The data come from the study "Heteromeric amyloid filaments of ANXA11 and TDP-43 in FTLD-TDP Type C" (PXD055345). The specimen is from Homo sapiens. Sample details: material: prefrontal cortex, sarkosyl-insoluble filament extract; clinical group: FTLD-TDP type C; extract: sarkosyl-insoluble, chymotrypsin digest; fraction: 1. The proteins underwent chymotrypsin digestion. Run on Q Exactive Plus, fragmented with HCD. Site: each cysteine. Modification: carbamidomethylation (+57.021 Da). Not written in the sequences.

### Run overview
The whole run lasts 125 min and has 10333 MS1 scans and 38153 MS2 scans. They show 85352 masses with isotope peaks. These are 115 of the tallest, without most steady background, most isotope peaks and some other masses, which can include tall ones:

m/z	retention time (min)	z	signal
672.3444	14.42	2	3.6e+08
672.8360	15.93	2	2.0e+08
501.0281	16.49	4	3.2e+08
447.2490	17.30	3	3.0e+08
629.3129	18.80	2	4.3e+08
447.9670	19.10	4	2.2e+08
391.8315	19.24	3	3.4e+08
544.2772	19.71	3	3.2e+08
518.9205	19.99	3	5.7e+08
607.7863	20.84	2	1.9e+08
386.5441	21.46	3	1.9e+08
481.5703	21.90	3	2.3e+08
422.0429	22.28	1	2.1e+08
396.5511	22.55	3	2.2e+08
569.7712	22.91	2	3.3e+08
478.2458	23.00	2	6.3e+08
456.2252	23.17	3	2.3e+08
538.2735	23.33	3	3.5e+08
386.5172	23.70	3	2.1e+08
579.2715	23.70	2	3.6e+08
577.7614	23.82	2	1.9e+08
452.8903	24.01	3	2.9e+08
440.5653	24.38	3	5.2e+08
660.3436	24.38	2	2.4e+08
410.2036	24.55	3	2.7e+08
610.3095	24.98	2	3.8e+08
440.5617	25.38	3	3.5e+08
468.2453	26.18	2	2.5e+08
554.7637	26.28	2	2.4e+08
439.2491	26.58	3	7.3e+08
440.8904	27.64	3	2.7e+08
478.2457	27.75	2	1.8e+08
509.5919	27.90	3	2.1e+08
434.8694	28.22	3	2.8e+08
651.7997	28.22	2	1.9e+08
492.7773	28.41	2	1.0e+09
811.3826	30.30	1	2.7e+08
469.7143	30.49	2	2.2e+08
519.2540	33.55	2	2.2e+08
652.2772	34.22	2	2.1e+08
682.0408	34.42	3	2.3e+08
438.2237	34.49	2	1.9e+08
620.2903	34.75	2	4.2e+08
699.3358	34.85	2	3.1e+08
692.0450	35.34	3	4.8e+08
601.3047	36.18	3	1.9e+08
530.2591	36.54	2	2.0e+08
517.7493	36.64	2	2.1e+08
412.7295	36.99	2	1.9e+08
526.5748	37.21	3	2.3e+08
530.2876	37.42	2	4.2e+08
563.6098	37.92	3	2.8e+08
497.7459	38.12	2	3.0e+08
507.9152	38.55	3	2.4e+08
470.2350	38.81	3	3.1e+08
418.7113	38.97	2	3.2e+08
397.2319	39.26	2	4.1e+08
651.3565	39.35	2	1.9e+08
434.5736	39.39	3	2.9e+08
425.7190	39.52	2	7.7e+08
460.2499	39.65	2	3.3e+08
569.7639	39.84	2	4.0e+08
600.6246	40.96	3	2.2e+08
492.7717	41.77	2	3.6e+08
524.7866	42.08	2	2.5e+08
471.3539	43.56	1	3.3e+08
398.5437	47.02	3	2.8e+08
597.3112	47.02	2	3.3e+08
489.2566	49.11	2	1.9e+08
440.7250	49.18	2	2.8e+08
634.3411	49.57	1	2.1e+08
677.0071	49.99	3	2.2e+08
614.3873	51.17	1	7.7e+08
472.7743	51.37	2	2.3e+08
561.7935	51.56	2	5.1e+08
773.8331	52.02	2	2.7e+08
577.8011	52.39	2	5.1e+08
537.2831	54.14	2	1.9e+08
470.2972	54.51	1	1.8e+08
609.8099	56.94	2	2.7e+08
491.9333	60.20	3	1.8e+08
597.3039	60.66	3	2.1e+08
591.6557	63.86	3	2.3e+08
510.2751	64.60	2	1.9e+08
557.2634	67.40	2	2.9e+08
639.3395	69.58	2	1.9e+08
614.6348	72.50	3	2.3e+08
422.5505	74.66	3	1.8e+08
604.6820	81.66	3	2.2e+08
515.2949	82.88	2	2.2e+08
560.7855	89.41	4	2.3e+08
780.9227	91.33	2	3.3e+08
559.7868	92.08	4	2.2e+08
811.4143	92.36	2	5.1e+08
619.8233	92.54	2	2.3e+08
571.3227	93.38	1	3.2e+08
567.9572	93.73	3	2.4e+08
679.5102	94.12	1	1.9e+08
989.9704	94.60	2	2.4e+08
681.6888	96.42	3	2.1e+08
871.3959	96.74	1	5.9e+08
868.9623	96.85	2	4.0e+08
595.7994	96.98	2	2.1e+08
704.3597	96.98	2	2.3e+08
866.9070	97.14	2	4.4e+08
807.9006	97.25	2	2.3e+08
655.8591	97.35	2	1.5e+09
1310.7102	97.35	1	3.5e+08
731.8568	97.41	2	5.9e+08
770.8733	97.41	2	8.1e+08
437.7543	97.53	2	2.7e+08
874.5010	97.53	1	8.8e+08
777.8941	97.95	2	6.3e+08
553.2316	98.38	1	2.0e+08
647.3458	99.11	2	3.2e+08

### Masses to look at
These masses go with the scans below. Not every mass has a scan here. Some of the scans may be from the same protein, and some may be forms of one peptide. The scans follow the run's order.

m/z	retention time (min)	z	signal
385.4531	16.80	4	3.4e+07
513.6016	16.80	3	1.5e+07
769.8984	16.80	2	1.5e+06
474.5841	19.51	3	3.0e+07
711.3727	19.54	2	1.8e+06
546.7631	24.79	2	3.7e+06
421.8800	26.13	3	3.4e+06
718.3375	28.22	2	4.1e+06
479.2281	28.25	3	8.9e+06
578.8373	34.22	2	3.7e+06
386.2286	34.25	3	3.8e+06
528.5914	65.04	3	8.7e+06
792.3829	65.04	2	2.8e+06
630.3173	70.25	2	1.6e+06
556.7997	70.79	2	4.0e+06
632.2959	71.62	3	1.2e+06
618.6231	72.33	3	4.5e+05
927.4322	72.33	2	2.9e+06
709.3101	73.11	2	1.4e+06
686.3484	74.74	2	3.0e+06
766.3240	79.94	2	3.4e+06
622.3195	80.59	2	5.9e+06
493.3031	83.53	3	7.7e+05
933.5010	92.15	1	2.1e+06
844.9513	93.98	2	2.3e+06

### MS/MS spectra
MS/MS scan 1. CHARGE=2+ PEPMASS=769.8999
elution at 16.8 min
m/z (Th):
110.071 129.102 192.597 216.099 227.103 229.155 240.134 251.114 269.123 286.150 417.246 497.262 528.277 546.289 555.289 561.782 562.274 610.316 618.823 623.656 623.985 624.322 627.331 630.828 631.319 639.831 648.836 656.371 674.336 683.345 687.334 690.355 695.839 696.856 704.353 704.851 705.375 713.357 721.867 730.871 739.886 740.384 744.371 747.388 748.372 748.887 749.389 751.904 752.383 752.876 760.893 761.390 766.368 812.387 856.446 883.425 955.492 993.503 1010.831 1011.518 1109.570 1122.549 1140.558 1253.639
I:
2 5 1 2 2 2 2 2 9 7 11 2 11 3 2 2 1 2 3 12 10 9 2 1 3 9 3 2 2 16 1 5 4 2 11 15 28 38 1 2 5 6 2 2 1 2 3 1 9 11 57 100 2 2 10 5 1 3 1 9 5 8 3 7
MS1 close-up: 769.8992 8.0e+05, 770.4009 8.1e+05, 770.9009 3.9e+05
Marked peaks:
y3 +REL: 417.246
y4 +E: 546.289
y5 +H: 683.345
y6 +E: 812.387
y7 +A: 883.425
y8 +K: 1011.518
y9 +E: 1140.558
y10 +L: 1253.639
y10^2: 627.331
y11^2 +R: 705.375
b2 +ER: 286.150
b4 +LE: 528.277
b5 +K: 656.371
b7 +AE: 856.446
b8 +H: 993.503
b8^2: 497.262
b9 +E: 1122.549
b9^2: 561.782
b10^2 +R: 639.831
b11^2 +E: 704.353
y9-NH3^2: 562.274
y10-NH3^2: 618.823
y11-NH3^2: 696.856
b2-NH3: 269.123
b10-H2O^2: 630.828
b10-NH3^2: 631.319
b11-NH3^2: 695.839
precursor-H2O^2: 760.893
precursor-NH3^2: 761.390
immonium H: 110.071
b11^2+i: 704.851
Best candidate: ERLEKAEHEREL
Confidence: very strong
Competing matches: n/a

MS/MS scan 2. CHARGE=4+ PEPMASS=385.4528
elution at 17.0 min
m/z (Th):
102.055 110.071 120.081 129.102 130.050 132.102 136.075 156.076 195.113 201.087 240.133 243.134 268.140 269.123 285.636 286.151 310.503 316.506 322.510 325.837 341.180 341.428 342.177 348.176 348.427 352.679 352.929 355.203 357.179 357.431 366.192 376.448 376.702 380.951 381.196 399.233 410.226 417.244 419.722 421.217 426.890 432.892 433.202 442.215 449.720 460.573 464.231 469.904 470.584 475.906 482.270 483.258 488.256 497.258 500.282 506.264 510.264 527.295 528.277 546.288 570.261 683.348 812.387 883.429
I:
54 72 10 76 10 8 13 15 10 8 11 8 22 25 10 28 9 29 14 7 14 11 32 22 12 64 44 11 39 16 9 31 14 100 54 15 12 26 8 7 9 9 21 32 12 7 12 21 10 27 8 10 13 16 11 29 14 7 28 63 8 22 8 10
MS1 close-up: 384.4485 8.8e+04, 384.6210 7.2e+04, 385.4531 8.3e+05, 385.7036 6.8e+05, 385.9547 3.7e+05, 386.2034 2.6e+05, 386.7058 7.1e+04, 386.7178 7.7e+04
Same neutral mass as scan 1, in a different charge state and at about the same time. Shared peaks include that scan's b2, b4, b8^2, y3, y4, y5, y6 and y7.
Marked peaks:
y1 +L: 132.102
y3 +RE: 417.244
y4 +E: 546.288
y5 +H: 683.348
y5^2: 342.177
y6 +E: 812.387
y7 +A: 883.429
y7^2: 442.215
y8^2 +K: 506.264
y11^3 +RLE: 470.584
b2 +ER: 286.151
b3 +L: 399.233
b4 +E: 528.277
b8^2: 497.258
b10^3 +ER: 426.890
b11^3 +E: 469.904
y2-H2O: 243.134
b2-H2O: 268.140
b2-NH3: 269.123
b4-H2O: 510.264
b6-H2O^2: 355.203
b7-H2O^2: 419.722
b8-H2O^2: 488.256
a1: 102.055
a4: 500.282
precursor-H2O^4: 380.951
precursor-NH3^4: 381.196
internal AE: 201.087
immonium H: 110.071
Best candidate: ERLEKAEHEREL
Confidence: very strong
Competing matches: n/a

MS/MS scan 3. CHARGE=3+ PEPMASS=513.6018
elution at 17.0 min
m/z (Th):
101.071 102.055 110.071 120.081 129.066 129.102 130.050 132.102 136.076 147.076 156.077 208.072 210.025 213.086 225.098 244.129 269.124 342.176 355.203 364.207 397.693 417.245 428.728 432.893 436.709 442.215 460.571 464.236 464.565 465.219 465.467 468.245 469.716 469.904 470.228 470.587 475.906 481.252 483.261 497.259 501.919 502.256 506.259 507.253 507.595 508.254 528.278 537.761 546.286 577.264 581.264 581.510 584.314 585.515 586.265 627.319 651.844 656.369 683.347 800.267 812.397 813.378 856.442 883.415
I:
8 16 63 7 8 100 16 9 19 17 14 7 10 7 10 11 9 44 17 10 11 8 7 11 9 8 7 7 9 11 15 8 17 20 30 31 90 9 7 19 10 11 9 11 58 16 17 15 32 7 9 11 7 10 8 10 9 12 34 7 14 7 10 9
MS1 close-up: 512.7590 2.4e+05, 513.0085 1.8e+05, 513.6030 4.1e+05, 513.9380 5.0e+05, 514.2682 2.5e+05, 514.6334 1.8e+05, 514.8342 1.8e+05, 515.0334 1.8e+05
The same neutral mass as scan 2, at another charge and at about the same time. Recurring here: scan 2's y4, y5, y5^2, y6, y7, y7^2, y8^2 and y11^3.
Marked peaks:
y1 +L: 132.102
y3 +RE: 417.245
y4 +E: 546.286
y5 +H: 683.347
y5^2: 342.176
y6 +E: 812.397
y7 +A: 883.415
y7^2: 442.215
y8^2 +K: 506.259
y10^2 +LE: 627.319
y11^3 +R: 470.587
b4: 528.278
b5 +K: 656.369
b6^2 +A: 364.207
b7 +E: 856.442
b7^2: 428.728
b8^2 +H: 497.259
y6-H2O^2: 397.693
b2-NH3: 269.124
b6-H2O^2: 355.203
a1: 102.055
precursor-H2O^3: 507.595
immonium H: 110.071
Best candidate: ERLEKAEHEREL
Confidence: very strong
Competing matches: n/a

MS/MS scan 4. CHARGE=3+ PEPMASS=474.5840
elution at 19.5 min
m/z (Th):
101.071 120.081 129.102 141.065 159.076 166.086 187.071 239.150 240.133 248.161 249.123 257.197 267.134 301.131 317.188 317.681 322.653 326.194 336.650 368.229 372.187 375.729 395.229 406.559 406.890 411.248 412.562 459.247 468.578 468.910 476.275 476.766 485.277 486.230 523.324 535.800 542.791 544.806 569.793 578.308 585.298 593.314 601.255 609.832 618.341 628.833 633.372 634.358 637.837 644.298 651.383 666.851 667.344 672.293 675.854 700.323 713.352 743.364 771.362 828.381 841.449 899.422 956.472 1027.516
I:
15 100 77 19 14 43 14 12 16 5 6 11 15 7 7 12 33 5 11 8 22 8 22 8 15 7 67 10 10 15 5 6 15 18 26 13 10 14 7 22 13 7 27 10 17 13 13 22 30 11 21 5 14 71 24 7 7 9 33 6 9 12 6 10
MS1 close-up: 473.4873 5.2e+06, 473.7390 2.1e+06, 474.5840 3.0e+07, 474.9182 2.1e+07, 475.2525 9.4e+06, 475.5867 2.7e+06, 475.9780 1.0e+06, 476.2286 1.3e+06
Marked peaks:
y1 +F: 166.086
y2 +T: 267.134
y3 +K: 395.229
y4 +K: 523.324
y5 +Q: 651.383
y5^2: 326.194
y6^2 +V: 375.729
y7^2 +A: 411.248
y10^2 +ERE: 618.341
y10^3: 412.562
y11^2 +D: 675.854
b2 +AD: 187.071
b5 +ERE: 601.255
b5^2: 301.131
b6 +A: 672.293
b6^2: 336.650
b7 +V: 771.362
b8 +Q: 899.422
b9 +K: 1027.516
b10^2 +K: 578.308
b11^2 +T: 628.833
y2-H2O: 249.123
y5-H2O: 633.372
y5-NH3: 634.358
y5-H2O^2: 317.188
y5-NH3^2: 317.681
y10-NH3^2: 609.832
y11-H2O^2: 666.851
y11-NH3^2: 667.344
b10-NH3^2: 569.793
a2: 159.076
a6: 644.298
a7: 743.364
precursor-H2O^3: 468.578
precursor-NH3^3: 468.910
internal KK: 257.197
internal EREA: 486.230
immonium Q: 101.071
immonium F: 120.081
Best candidate: ADEREAVQKKTF
Confidence: very strong
Competing matches: n/a

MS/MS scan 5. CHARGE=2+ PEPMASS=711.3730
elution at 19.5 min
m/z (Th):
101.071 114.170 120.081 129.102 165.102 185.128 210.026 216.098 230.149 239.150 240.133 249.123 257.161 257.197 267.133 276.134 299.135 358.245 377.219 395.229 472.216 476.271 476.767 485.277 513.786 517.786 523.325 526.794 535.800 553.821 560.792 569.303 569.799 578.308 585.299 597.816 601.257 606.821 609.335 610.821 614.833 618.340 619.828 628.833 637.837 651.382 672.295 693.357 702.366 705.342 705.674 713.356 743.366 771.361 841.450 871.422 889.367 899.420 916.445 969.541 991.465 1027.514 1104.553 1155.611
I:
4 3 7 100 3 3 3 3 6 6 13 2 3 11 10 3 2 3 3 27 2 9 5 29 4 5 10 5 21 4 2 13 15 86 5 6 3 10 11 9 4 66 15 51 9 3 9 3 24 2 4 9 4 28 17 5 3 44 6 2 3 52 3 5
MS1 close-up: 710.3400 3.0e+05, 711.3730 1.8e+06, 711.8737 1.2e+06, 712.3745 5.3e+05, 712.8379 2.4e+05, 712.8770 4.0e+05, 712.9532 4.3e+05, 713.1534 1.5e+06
Same neutral mass as scan 4, in a different charge state and at about the same time. Recurring here: that scan's b9, b10^2, b11^2, y2, y3, y4, y5 and y10^2.
Marked peaks:
y2 +TF: 267.133
y3 +K: 395.229
y4 +K: 523.325
y5 +Q: 651.382
y9^2: 553.821
y10^2 +E: 618.340
b4: 472.216
b5 +E: 601.257
b6 +A: 672.295
b7 +V: 771.361
b8 +Q: 899.420
b9 +K: 1027.514
b10 +K: 1155.611
b10^2: 578.308
b11^2 +T: 628.833
y2-H2O: 249.123
y3-H2O: 377.219
y10-H2O^2: 609.335
b10-H2O^2: 569.303
b10-NH3^2: 569.799
b11-H2O^2: 619.828
a7: 743.366
a8: 871.422
precursor-H2O^2: 702.366
internal KT: 230.149
internal QK: 257.161
internal KK: 257.197
internal KKT: 358.245
immonium Q: 101.071
immonium F: 120.081
Best candidate: ADEREAVQKKTF
Confidence: very strong
Competing matches: n/a

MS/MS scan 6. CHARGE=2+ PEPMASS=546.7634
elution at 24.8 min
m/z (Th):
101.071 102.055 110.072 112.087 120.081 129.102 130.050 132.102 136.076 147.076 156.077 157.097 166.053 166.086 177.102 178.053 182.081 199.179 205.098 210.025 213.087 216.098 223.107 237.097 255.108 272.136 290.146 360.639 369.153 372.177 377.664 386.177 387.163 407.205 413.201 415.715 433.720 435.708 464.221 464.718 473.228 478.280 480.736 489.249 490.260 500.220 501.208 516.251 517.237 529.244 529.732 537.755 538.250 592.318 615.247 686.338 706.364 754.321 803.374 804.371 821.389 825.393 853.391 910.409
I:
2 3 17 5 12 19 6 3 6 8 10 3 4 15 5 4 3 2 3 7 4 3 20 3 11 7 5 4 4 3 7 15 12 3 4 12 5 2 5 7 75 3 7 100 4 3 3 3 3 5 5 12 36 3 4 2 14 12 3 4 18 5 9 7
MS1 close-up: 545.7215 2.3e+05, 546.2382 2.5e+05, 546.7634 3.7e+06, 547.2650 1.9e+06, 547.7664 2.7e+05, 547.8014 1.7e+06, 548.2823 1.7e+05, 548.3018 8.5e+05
Marked peaks:
y1 +F: 166.086
y2 +G: 223.107
y4 +RV: 478.280
y5 +N: 592.318
y6 +N: 706.364
y7 +D: 821.389
y8^2 +R: 489.249
b2 +DR: 272.136
b3 +D: 387.163
b4 +N: 501.208
b5 +N: 615.247
b6^2 +R: 386.177
b7^2 +V: 435.708
b8^2 +G: 464.221
y2-H2O: 205.098
y7-H2O: 803.374
y7-NH3: 804.371
y8-NH3^2: 480.736
b2-NH3: 255.108
b3-H2O: 369.153
b6-NH3: 754.321
b6-NH3^2: 377.664
b7-NH3: 853.391
b8-NH3: 910.409
precursor-H2O^2: 537.755
precursor-NH3^2: 538.250
internal VG-CO: 129.102
internal VG: 157.097
internal RDNN: 500.220
immonium R-NH3: 112.087
immonium F: 120.081
Best candidate: DRDNNRVGF
Confidence: very strong
Competing matches: n/a

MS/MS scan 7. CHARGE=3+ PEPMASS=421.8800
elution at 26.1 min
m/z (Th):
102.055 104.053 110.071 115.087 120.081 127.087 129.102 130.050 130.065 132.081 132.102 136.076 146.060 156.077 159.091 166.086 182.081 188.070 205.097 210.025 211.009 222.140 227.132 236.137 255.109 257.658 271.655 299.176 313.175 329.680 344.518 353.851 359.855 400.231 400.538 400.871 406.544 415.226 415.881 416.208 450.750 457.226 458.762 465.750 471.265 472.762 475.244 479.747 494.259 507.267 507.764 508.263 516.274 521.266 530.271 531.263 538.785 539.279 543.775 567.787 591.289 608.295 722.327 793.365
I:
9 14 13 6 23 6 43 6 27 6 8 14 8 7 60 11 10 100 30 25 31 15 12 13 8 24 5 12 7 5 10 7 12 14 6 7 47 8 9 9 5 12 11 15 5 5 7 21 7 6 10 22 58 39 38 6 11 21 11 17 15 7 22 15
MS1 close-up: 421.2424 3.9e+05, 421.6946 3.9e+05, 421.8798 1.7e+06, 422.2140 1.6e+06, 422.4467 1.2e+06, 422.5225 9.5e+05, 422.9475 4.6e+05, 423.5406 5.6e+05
Marked peaks:
y1 +W: 205.097
y4 +RET: 591.289
y5 +M: 722.327
y6 +A: 793.365
b3 +DRK: 400.231
b4 +A: 471.265
b4^2: 236.137
b5^2 +A: 271.655
b7^2 +MR: 415.226
b8^2 +E: 479.747
b9^2 +T: 530.271
b2-NH3: 255.109
b4-H2O^2: 227.132
b9-H2O^2: 521.266
precursor-H2O^3: 415.881
precursor-NH3^3: 416.208
immonium E: 102.055
immonium M: 104.053
immonium W: 159.091
Best candidate: DRKAAMRETW
Confidence: very strong
Competing matches: n/a

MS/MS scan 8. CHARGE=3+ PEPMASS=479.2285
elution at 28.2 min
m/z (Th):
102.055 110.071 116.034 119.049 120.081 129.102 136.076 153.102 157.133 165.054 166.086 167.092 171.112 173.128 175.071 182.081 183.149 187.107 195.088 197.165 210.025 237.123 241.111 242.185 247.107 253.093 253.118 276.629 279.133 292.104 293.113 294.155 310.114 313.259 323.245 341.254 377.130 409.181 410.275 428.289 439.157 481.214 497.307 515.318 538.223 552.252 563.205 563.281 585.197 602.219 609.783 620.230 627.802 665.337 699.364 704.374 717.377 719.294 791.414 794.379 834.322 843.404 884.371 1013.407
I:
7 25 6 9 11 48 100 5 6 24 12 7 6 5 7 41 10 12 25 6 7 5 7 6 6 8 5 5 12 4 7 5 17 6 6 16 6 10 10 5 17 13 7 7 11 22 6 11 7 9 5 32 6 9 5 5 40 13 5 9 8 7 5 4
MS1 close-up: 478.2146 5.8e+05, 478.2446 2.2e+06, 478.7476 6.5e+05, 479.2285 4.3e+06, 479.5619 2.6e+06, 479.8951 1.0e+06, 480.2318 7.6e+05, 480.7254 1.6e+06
Marked peaks:
y1 +Y: 182.081
y4 +HDE: 563.205
y5 +G: 620.230
y6 +V: 719.294
y7 +D: 834.322
b2 +KI: 242.185
b3 +V: 341.254
b4 +S: 428.289
b5 +S: 515.318
b7 +SD: 717.377
b11^2: 563.281
b12^2 +E: 627.802
y2-H2O: 293.113
y5-H2O: 602.219
b3-H2O: 323.245
b4-H2O: 410.275
b5-H2O: 497.307
b7-H2O: 699.364
a3: 313.259
internal GH-CO: 167.092
internal SS: 175.071
internal VS: 187.107
internal GH: 195.088
internal HD: 253.093
internal VGH: 294.155
internal GHD: 310.114
internal SSSD: 377.130
internal DVGH: 409.181
internal GHDE: 439.157
immonium E: 102.055
immonium H: 110.071
immonium Y: 136.076
Best candidate: KIVSSSDVGHDEY
Confidence: very strong
Competing matches: n/a

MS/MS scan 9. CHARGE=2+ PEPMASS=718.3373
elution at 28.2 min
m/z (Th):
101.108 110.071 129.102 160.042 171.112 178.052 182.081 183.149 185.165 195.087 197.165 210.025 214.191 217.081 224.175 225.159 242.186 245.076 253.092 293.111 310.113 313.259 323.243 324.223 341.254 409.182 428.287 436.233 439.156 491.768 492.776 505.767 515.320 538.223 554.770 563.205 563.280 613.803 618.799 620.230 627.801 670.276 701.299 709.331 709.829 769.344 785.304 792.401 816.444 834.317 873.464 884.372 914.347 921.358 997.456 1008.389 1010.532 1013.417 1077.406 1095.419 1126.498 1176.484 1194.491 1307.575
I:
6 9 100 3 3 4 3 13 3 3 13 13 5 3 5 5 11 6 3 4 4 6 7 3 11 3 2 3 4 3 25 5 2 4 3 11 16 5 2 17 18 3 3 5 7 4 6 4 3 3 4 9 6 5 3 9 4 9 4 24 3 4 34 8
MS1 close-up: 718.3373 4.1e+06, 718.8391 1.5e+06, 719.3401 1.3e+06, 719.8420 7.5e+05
Same neutral mass as scan 8, at another charge and at about the same time. The peaks in common include scan 8's b3, b4, b5, b11^2, b12^2, y1, y4 and y5.
Marked peaks:
y1 +Y: 182.081
y4 +HDE: 563.205
y5 +G: 620.230
y8 +SDV: 921.358
y9 +S: 1008.389
y10 +S: 1095.419
y11 +V: 1194.491
y12 +I: 1307.575
b2 +KI: 242.186
b3 +V: 341.254
b4 +S: 428.287
b5 +S: 515.320
b8 +SDV: 816.444
b9 +G: 873.464
b10 +H: 1010.532
b10^2: 505.767
b11^2 +D: 563.280
b12^2 +E: 627.801
y2-H2O: 293.111
y10-H2O: 1077.406
y11-H2O: 1176.484
b2-H2O: 224.175
b2-NH3: 225.159
b3-H2O: 323.243
b11-NH3^2: 554.770
b12-H2O^2: 618.799
a1: 101.108
a2: 214.191
a3: 313.259
precursor-H2O^2: 709.331
precursor-NH3^2: 709.829
internal GH: 195.087
internal DE-CO: 217.081
internal DE: 245.076
internal HD: 253.092
internal GHD: 310.113
internal DVGH: 409.182
internal GHDE: 439.156
immonium H: 110.071
Best candidate: KIVSSSDVGHDEY
Confidence: very strong
Competing matches: n/a

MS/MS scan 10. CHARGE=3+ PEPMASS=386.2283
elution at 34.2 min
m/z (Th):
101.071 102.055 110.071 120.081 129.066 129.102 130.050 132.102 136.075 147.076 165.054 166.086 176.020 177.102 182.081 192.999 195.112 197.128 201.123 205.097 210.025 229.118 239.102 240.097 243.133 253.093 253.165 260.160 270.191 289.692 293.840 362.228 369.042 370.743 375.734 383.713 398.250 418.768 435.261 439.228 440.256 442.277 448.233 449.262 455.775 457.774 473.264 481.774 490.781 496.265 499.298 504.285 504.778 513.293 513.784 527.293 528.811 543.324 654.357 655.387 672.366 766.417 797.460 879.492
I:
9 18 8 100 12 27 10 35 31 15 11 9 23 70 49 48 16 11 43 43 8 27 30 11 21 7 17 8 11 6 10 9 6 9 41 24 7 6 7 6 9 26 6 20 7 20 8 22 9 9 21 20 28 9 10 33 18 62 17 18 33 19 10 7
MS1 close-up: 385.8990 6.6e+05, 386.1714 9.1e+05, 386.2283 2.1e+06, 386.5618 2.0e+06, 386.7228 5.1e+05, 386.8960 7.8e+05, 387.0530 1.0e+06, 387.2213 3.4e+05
Marked peaks:
y1 +L: 132.102
y2 +Q: 260.160
b2 +IR: 270.191
b3 +Q: 398.250
b4 +E: 527.293
b5 +K: 655.387
b7^2 +LE: 449.262
b8^2 +Q: 513.293
y2-NH3: 243.133
y8-NH3^2: 513.784
b2-NH3: 253.165
b6-H2O^2: 375.734
b7-H2O^2: 440.256
b8-H2O^2: 504.285
b8-NH3^2: 504.778
a4: 499.298
immonium Q: 101.071
immonium E: 102.055
Best candidate: IRQEKLEQL
Confidence: very strong
Competing matches: n/a

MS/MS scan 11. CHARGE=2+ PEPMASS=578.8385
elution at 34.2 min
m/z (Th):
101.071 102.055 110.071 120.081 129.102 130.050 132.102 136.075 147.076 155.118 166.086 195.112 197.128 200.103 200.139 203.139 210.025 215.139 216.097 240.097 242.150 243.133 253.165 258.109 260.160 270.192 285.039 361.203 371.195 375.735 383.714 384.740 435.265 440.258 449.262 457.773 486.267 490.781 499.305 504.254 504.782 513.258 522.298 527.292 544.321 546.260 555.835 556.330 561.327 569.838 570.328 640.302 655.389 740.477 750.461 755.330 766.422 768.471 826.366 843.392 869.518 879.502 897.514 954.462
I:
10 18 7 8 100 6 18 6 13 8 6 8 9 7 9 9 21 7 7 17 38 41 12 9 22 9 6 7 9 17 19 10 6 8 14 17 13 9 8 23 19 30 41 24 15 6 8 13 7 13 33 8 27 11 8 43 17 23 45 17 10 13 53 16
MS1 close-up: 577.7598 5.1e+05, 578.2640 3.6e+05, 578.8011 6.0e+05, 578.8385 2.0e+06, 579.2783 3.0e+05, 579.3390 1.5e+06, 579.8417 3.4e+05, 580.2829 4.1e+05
Same neutral mass as scan 10, at another charge and at about the same time. The peaks in common include that scan's b2, b4, b5, b7^2, y1 and y2.
Marked peaks:
y1 +L: 132.102
y2 +Q: 260.160
y8^2: 522.298
b2 +IR: 270.192
b4 +QE: 527.292
b5 +K: 655.389
b6 +L: 768.471
b6^2: 384.740
b7 +E: 897.514
b7^2: 449.262
y2-H2O: 242.150
y2-NH3: 243.133
y3-H2O: 371.195
b2-NH3: 253.165
b6-H2O: 750.461
b6-H2O^2: 375.735
b7-H2O: 879.502
b7-H2O^2: 440.258
b8-NH3^2: 504.782
a6: 740.477
a7: 869.518
precursor-NH3^2: 570.328
immonium Q: 101.071
immonium E: 102.055
Best candidate: IRQEKLEQL
Confidence: very strong
Competing matches: n/a

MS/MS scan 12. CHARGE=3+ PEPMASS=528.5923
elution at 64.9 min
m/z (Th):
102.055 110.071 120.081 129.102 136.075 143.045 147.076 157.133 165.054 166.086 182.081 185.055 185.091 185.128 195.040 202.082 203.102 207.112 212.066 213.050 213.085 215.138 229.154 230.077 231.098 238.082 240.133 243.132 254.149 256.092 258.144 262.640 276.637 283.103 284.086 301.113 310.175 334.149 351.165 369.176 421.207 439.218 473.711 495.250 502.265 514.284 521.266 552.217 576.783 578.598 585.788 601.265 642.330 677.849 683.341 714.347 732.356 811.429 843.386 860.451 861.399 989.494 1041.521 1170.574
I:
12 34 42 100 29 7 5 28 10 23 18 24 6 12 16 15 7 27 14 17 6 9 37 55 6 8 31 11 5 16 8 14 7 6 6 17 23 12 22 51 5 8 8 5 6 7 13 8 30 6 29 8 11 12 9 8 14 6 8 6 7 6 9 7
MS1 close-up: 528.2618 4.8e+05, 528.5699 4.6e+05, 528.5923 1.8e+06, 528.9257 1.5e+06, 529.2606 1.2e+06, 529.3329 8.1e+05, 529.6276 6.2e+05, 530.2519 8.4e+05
Marked peaks:
y1 +Y: 182.081
y2 +K: 310.175
y3 +E: 439.218
y5 +MI: 683.341
y6 +K: 811.429
y8 +TE: 1041.521
y8^2: 521.266
y9 +E: 1170.574
y9^2: 585.788
y10^2 +I: 642.330
y11^2 +A: 677.849
b2 +DN: 230.077
b3 +A: 301.113
y2-NH3^2: 147.076
y3-H2O: 421.207
y9-H2O^2: 576.783
b2-H2O: 212.066
b2-NH3: 213.050
b3-H2O: 283.103
b3-NH3: 284.086
a2: 202.082
internal EKMI: 502.265
immonium E: 102.055
immonium Y: 136.075
Best candidate: DNAIETEKMIEKY
Confidence: very strong
Competing matches: n/a

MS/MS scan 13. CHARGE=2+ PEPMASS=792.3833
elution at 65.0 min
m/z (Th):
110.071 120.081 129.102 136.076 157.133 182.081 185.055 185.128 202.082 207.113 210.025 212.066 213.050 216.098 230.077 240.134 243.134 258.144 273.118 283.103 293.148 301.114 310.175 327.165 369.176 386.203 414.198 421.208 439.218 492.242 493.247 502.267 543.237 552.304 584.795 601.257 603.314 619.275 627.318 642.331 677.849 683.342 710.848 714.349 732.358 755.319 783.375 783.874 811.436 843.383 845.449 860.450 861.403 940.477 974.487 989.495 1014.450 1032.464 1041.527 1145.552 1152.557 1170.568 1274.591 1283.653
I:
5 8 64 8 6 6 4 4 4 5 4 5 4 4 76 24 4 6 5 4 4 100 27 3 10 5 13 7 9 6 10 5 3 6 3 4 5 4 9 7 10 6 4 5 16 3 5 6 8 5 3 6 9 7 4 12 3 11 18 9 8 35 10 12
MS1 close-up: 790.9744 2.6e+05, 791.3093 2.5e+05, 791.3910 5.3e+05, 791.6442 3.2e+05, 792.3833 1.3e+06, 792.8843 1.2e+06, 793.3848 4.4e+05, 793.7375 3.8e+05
The same neutral mass as scan 12, in a different charge state and at about the same time. Shared peaks include that scan's y2, y3, y5, y6, y8, y9, y10^2 and y11^2.
Marked peaks:
y1 +Y: 182.081
y2 +K: 310.175
y3 +E: 439.218
y4 +I: 552.304
y5 +M: 683.342
y6 +K: 811.436
y7 +E: 940.477
y8 +T: 1041.527
y9 +E: 1170.568
y10 +I: 1283.653
y10^2: 642.331
y11^2 +A: 677.849
b2 +DN: 230.077
b3 +A: 301.114
b4 +I: 414.198
b5 +E: 543.237
b9: 1032.464
b10 +I: 1145.552
b11 +E: 1274.591
y2-NH3: 293.148
y3-H2O: 421.208
y9-H2O: 1152.557
b2-H2O: 212.066
b2-NH3: 213.050
b3-H2O: 283.103
b7-H2O: 755.319
b9-H2O: 1014.450
a2: 202.082
a3: 273.118
a4: 386.203
precursor-H2O^2: 783.375
precursor-NH3^2: 783.874
internal AI-CO: 157.133
internal AI: 185.128
internal EK-H2O: 240.134
internal IE: 243.134
internal EK: 258.144
internal EKMI: 502.267
immonium Y: 136.076
Best candidate: DNAIETEKMIEKY
Confidence: very strong
Competing matches: n/a

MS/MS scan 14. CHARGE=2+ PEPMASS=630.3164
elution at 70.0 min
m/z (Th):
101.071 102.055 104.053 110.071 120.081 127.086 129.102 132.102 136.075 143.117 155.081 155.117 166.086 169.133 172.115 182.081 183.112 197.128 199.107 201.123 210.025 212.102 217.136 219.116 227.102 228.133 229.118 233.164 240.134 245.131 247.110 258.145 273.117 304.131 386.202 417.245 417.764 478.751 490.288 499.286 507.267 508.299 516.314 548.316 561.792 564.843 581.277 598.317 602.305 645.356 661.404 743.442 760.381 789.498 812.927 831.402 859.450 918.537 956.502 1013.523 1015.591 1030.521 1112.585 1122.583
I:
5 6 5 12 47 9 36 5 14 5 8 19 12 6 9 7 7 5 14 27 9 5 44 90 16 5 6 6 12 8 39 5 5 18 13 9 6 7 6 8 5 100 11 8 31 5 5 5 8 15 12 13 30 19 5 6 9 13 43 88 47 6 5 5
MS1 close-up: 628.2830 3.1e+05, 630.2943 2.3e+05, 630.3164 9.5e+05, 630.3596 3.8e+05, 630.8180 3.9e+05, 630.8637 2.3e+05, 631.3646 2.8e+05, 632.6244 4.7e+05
Marked peaks:
y1 +L: 132.102
y3 +RE: 417.245
y4 +V: 516.314
y5 +E: 645.356
y6 +D: 760.381
y7 +V: 859.450
y8 +P: 956.502
y8^2: 478.751
y9 +G: 1013.523
y9^2: 507.267
y10 +V: 1112.585
b2 +M[Oxidation]V: 247.110
b3 +G: 304.131
y4-NH3: 499.286
b2-CH4SO: 183.112
b3-CH4SO: 240.134
a2: 219.116
precursor-CH4SO^2: 598.317
immonium E: 102.055
immonium M: 104.053
Best candidate: M[Oxidation]VGPVDEVREL
Confidence: very strong
Competing matches: n/a

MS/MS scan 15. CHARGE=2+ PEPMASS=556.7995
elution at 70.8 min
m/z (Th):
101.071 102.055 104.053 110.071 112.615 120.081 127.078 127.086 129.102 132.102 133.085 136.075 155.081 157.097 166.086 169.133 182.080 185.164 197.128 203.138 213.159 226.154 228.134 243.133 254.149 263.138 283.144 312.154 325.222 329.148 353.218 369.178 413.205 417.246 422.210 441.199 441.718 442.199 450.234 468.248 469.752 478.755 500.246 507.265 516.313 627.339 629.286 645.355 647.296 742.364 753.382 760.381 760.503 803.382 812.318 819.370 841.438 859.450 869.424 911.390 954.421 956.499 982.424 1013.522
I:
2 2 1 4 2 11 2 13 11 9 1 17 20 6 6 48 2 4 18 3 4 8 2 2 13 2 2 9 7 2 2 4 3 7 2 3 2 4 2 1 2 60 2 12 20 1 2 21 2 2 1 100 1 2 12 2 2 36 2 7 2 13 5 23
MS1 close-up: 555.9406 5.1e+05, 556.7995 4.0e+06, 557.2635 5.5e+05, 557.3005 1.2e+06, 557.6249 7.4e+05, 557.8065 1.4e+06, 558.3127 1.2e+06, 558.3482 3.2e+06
Against scan 14, this peptide measures about 147.03 Da lighter. Shared peaks include scan 14's y4, y5, y6, y7, y8, y8^2, y9 and y9^2. Moved by the same mass: scan 14's b3 to 157.097 (b2 here).
Marked peaks:
y1 +L: 132.102
y3 +RE: 417.246
y4 +V: 516.313
y5 +E: 645.355
y6 +D: 760.381
y7 +V: 859.450
y8 +P: 956.499
y8^2: 478.755
y9 +G: 1013.522
y9^2: 507.265
b2 +VG: 157.097
b3 +P: 254.149
b4 +V: 353.218
b5 +D: 468.248
y2-H2O: 243.133
y5-H2O: 627.339
y6-H2O: 742.364
y7-H2O: 841.438
y8-H2O^2: 469.752
b5-H2O: 450.234
a2: 129.102
a3: 226.154
a4: 325.222
internal GP-CO: 127.086
internal GP: 155.081
internal PV-CO: 169.133
internal PV: 197.128
internal PVD: 312.154
internal GPVD: 369.178
internal PVDE: 441.199
internal DEVR: 500.246
immonium E: 102.055
Best candidate: VGPVDEVREL
Confidence: very strong
Competing matches: n/a

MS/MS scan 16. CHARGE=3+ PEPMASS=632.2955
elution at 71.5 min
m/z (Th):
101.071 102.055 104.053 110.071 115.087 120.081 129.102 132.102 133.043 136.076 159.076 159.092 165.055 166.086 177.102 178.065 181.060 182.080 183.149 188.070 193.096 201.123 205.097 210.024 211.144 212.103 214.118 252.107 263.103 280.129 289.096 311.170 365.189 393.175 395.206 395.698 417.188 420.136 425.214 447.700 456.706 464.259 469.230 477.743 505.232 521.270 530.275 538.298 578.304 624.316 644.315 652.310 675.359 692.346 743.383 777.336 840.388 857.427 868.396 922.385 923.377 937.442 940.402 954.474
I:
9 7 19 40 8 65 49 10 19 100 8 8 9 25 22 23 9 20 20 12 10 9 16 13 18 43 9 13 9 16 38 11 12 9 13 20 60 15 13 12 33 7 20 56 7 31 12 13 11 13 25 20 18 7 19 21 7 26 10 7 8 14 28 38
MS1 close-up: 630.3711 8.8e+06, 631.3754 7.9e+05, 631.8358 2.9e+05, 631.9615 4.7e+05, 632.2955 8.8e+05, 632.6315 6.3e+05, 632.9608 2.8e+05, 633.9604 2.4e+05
Marked peaks:
y1 +F: 166.086
y2 +N: 280.129
y3 +H: 417.188
y4 +I: 530.275
y5 +N: 644.315
y6 +V: 743.383
y7 +N: 857.427
y8 +P: 954.474
y8^2: 477.743
b2 +CQ: 289.096
b3 +M: 420.136
b7: 777.336
b8 +Y: 940.402
y2-NH3: 263.103
y8-NH3^2: 469.230
b8-H2O: 922.385
b8-NH3: 923.377
a1: 133.043
internal PN: 212.103
internal NV: 214.118
internal HN: 252.107
internal PNV: 311.170
internal TAGY: 393.175
internal PNVN: 425.214
internal VNIH: 464.259
internal PNVNI: 538.298
internal PNVNIH: 675.359
immonium Q: 101.071
immonium M: 104.053
immonium H: 110.071
immonium F: 120.081
immonium Y: 136.076
Best candidate: CQMKTAGYPNVNIHNF isolated at M+1
Confidence: very strong
Competing matches: n/a

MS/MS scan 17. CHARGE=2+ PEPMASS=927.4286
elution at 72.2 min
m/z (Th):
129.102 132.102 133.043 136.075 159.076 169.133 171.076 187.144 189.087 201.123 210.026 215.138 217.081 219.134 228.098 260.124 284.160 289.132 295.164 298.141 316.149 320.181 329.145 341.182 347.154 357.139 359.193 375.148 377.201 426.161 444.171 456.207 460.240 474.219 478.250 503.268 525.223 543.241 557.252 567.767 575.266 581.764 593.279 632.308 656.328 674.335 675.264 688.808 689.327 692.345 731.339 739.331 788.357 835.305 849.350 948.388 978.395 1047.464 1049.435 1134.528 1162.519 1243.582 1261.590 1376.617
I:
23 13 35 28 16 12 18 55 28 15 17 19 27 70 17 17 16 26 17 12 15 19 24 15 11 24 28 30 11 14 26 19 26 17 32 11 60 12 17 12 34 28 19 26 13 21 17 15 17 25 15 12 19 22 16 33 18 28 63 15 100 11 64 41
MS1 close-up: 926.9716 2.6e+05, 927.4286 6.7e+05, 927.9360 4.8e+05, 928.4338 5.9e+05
Marked peaks:
y1 +L: 132.102
y2 +S: 219.134
y3 +T: 320.181
y4 +G: 377.201
y5 +T: 478.250
y6 +D: 593.279
y7 +V: 692.345
b2 +TL: 215.138
b4 +CK: 503.268
b5 +E: 632.308
b6 +G: 689.327
b7 +C: 849.350
b8 +E: 978.395
b9 +A: 1049.435
b9^2: 525.223
b10 +I: 1162.519
b10^2: 581.764
b11 +V: 1261.590
b12 +D: 1376.617
b12^2: 688.808
b13^2 +T: 739.331
y2-H2O: 201.123
y4-H2O: 359.193
y5-H2O: 460.240
y6-H2O: 575.266
y7-H2O: 674.335
y14-H2O^2: 731.339
b11-H2O: 1243.582
a2: 187.144
a10: 1134.528
internal TG: 159.076
internal TS-H2O: 171.076
internal TS: 189.087
internal DT: 217.081
internal TGT: 260.124
internal CK: 289.132
internal VDT-H2O: 298.141
internal VDT: 316.149
internal TGTS: 347.154
internal DTGT: 375.148
immonium C(cam): 133.043
Best candidate: TLCKEGCEAIVDTGTSL
Confidence: strong
Competing matches: n/a

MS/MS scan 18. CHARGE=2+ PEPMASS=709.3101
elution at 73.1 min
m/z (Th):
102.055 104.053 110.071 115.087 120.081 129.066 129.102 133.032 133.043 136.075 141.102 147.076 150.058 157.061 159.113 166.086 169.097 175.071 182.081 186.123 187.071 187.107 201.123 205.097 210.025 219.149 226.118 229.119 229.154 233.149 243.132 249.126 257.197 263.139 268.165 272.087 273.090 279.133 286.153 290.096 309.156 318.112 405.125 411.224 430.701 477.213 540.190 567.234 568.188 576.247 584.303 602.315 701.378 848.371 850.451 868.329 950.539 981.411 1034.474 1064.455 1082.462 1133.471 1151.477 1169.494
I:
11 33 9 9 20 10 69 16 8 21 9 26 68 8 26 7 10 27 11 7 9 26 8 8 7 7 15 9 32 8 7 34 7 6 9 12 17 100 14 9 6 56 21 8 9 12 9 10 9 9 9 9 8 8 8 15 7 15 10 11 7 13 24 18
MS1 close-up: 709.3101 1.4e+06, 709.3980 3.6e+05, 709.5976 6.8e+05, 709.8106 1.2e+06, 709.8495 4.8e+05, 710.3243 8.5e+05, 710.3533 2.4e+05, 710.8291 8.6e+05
Marked peaks:
y1 +M: 150.058
y2 +V: 249.126
b2 +SS: 175.071
b3 +D: 290.096
b4 +D: 405.125
b5 +Y: 568.188
b8 +GKD: 868.329
b9 +L: 981.411
b10 +T: 1082.462
b11 +S: 1169.494
b2-H2O: 157.061
b3-H2O: 272.087
b10-H2O: 1064.455
b11-H2O: 1151.477
b11-H2O^2: 576.247
a2: 147.076
a5: 540.190
immonium M: 104.053
immonium Y: 136.075
Best candidate: SSDDYGKDLTSVM
Confidence: very strong
Competing matches: n/a

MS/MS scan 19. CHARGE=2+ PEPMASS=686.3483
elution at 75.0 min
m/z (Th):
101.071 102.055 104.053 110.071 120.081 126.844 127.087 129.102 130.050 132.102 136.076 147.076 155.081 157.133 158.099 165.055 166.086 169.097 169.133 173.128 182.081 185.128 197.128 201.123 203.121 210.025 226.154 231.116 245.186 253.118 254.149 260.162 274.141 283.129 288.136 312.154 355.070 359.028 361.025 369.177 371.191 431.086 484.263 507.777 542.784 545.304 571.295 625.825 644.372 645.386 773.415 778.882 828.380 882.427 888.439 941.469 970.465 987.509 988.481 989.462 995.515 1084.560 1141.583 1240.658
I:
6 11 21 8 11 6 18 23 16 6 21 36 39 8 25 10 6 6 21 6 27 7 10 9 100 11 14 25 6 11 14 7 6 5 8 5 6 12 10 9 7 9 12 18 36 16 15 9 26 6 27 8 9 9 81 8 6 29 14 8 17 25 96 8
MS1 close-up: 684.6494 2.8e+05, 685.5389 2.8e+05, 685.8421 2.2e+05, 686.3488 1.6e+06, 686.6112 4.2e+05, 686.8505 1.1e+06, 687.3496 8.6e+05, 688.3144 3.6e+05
Marked peaks:
y1 +Q: 147.076
y2 +L: 260.162
y4 +RE: 545.304
y5 +V: 644.372
y6 +E: 773.415
y7 +D: 888.439
y8 +V: 987.509
y9 +P: 1084.560
y9^2: 542.784
y10 +G: 1141.583
y10^2: 571.295
y11 +V: 1240.658
b2 +MV: 231.116
b3 +G: 288.136
b5 +PV: 484.263
y1-NH3: 130.050
y3-H2O: 371.191
a2: 203.121
internal GP-CO: 127.087
internal GP: 155.081
internal PV-CO: 169.133
internal PV: 197.128
internal VGP: 254.149
internal PVD: 312.154
internal GPVD: 369.177
immonium Q: 101.071
immonium E: 102.055
immonium M: 104.053
Best candidate: MVGPVDEVRELQ
Confidence: very strong
Competing matches: n/a

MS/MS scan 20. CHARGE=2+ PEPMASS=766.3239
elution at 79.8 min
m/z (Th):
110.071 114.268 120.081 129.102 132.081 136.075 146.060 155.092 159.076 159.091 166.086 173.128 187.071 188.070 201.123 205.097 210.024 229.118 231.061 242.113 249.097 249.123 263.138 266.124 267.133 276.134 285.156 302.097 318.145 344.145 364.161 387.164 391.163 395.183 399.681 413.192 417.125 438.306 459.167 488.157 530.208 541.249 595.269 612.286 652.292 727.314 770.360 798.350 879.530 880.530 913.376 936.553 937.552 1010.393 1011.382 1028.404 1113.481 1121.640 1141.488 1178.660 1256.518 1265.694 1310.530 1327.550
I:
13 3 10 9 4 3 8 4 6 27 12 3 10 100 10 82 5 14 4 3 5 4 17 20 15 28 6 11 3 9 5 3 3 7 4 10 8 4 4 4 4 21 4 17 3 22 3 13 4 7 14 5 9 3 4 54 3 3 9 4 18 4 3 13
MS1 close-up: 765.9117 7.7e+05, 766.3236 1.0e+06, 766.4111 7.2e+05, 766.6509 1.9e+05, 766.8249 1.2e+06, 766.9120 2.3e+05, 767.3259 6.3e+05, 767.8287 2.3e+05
Marked peaks:
y1 +W: 205.097
y2 +A: 276.134
y3 +D: 391.163
b2 +HQ: 266.124
b3 +F: 413.192
b4 +Q: 541.249
b5 +A: 612.286
b6 +D: 727.314
b6^2: 364.161
b7 +A: 798.350
b7^2: 399.681
b8 +D: 913.376
b9 +D: 1028.404
b10 +I: 1141.488
b11 +D: 1256.518
b12 +A: 1327.550
b2-NH3: 249.097
b3-H2O: 395.183
b9-H2O: 1010.393
b9-NH3: 1011.382
b12-NH3: 1310.530
a7: 770.360
internal AD-CO: 159.076
internal AD: 187.071
internal DI-CO: 201.123
internal DI: 229.118
internal DD: 231.061
internal DAD: 302.097
internal DDI: 344.145
internal DADD: 417.125
internal DDID: 459.167
immonium H: 110.071
immonium F: 120.081
immonium W: 159.091
Best candidate: HQFQADADDIDAW
Confidence: very strong
Competing matches: n/a

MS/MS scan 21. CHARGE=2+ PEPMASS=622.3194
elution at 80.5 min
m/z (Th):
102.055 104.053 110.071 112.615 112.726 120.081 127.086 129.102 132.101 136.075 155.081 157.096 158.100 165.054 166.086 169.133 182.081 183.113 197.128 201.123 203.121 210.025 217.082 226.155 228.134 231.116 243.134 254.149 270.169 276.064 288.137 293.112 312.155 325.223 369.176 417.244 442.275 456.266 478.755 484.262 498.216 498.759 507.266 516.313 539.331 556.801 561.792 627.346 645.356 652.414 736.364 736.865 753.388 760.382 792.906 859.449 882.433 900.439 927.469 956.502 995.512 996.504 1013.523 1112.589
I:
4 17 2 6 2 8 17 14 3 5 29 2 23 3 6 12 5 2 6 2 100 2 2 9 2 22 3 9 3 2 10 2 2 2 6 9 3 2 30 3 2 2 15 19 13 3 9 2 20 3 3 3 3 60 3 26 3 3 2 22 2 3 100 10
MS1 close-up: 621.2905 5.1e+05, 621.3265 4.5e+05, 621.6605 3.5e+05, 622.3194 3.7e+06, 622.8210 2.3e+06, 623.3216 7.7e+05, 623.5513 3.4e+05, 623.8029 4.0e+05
Compared with scan 14, the neutral mass is about 15.99 Da lighter. The peaks in common include scan 14's y5, y6, y7, y8, y8^2, y9, y9^2 and y10. Moved by the same mass: scan 14's b2 to 231.116, b3 to 288.137.
Marked peaks:
y1 +L: 132.101
y3 +RE: 417.244
y4 +V: 516.313
y5 +E: 645.356
y6 +D: 760.382
y7 +V: 859.449
y8 +P: 956.502
y8^2: 478.755
y9 +G: 1013.523
y9^2: 507.266
y10 +V: 1112.589
y10^2: 556.801
b2 +MV: 231.116
b3 +G: 288.137
b5 +PV: 484.262
y2-H2O: 243.134
y5-H2O: 627.346
y9-H2O: 995.512
y9-NH3: 996.504
a2: 203.121
a5: 456.266
internal GP-CO: 127.086
internal VG-CO: 129.102
internal GP: 155.081
internal VG: 157.096
internal PV-CO: 169.133
internal PV: 197.128
internal VGP: 254.149
internal PVD: 312.155
internal GPVD: 369.176
immonium E: 102.055
immonium M: 104.053
Best candidate: MVGPVDEVREL
Confidence: very strong
Competing matches: n/a
Probably mixed in: IPNNVKTAVCDIPPRGL, 3+, precursor 622.01. Ions: y4 442.275, y5 539.331, y6 652.414, y8 927.469

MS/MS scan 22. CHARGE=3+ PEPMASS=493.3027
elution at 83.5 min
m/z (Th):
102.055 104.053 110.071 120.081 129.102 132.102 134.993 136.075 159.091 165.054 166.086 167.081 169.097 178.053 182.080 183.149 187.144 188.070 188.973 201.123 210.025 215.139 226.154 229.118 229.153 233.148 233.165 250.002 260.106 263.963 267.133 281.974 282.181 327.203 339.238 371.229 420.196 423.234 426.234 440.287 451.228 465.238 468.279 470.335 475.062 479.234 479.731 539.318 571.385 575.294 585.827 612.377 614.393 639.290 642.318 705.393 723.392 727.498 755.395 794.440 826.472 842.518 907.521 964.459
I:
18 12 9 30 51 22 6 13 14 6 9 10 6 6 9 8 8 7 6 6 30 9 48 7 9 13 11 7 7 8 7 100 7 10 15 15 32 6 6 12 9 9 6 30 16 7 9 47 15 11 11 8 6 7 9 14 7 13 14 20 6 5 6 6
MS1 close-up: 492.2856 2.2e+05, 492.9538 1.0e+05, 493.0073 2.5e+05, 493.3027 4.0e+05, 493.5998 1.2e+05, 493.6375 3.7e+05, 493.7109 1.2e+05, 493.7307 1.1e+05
Marked peaks:
y1 +L: 132.102
y3^2 +KI: 187.144
y4 +P: 470.335
y5 +T: 571.385
b3 +KEI: 371.229
b4 +P: 468.279
b5 +A: 539.318
b7 +PS: 723.392
b8 +A: 794.440
b9 +L: 907.521
b7-H2O: 705.393
a4: 440.287
internal IPA: 282.181
internal TPK: 327.203
internal PKI: 339.238
immonium E: 102.055
Best candidate: KEIPAPSALTPKIL
Confidence: very strong
Competing matches: n/a

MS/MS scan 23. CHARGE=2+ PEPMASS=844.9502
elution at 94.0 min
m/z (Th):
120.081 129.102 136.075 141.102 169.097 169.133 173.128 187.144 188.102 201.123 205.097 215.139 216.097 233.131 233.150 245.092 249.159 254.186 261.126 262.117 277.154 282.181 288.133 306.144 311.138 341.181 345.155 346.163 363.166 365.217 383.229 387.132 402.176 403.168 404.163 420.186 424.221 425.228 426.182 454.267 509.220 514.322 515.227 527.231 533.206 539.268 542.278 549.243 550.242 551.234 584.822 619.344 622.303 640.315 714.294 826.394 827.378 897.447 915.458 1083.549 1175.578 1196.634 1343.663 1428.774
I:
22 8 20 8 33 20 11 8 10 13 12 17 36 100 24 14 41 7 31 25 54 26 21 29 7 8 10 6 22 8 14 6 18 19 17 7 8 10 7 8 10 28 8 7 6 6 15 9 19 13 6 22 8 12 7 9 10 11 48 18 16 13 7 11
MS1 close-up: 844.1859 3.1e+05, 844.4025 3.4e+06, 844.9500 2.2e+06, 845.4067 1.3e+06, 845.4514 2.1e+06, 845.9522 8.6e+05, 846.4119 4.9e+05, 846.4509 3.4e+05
Marked peaks:
y2 +TL: 233.150
y5 +PAI: 514.322
y13: 1428.774
b2 +M[Oxidation]I: 261.126
b10: 1175.578
b12 +PA: 1343.663
y2-H2O: 215.139
b8-CH4SO: 897.447
a2: 233.131
internal LPA: 282.181
internal TLPA: 383.229
internal PCE: 387.132
internal PCEK: 515.227
Best candidate: M[Oxidation]IPCEKVSTLPAITL
Confidence: strong
Competing matches: n/a

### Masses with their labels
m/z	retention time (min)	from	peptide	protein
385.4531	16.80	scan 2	ERLEKAEHEREL	SPTBN1 (or a close relative)
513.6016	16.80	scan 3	ERLEKAEHEREL	SPTBN1 (or a close relative)
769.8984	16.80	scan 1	ERLEKAEHEREL	SPTBN1 (or a close relative)
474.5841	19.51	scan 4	ADEREAVQKKTF	SPTBN1 (or a close relative)
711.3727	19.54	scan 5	ADEREAVQKKTF	SPTBN1 (or a close relative)
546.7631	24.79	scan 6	DRDNNRVGF	CTSD
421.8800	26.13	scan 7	DRKAAMRETW	SPTBN1 (or a close relative)
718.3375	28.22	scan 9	KIVSSSDVGHDEY	SPTBN1
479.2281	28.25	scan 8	KIVSSSDVGHDEY	SPTBN1
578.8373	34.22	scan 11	IRQEKLEQL	SPTBN1 (or a close relative)
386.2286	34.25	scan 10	IRQEKLEQL	SPTBN1 (or a close relative)
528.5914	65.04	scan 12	DNAIETEKMIEKY	SPTBN1
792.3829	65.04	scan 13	DNAIETEKMIEKY	SPTBN1
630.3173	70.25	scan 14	M[Oxidation]VGPVDEVREL	CTSD
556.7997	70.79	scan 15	VGPVDEVREL	CTSD
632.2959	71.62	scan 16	CQMKTAGYPNVNIHNF isolated at M+1	SPTBN1
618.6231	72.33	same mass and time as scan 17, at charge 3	TLCKEGCEAIVDTGTSL	CTSD
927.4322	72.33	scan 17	TLCKEGCEAIVDTGTSL	CTSD
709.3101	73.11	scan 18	SSDDYGKDLTSVM	SPTBN1
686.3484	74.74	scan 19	MVGPVDEVRELQ	CTSD
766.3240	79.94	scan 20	HQFQADADDIDAW	SPTBN1
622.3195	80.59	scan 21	MVGPVDEVREL	CTSD
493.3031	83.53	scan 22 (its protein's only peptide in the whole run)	KEIPAPSALTPKIL	ATP2B3 (rests on one peptide)
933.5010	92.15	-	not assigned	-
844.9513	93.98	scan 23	M[Oxidation]IPCEKVSTLPAITL	CTSD

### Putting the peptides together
- Scans 1, 2, 3, 4, 5, 7, 8, 9, 10, 11, 12, 13, 16, 18 and 20: 9 peptides of Spectrin beta chain, non-erythrocytic 1 (SPTBN1, Q01082). These scans cover residues 49-60, 183-198, 295-307, 397-408, 415-423, 428-437, 662-674, 747-759 and 765-777 of its 2364 residues. 4 of the peptides could also come from a close relative.
- Scans 6, 14, 15, 17, 19, 21 and 23: 6 peptides of Cathepsin D (CTSD, P07339). These scans cover residues 284-312, 326-340 and 398-406 of its 412 residues.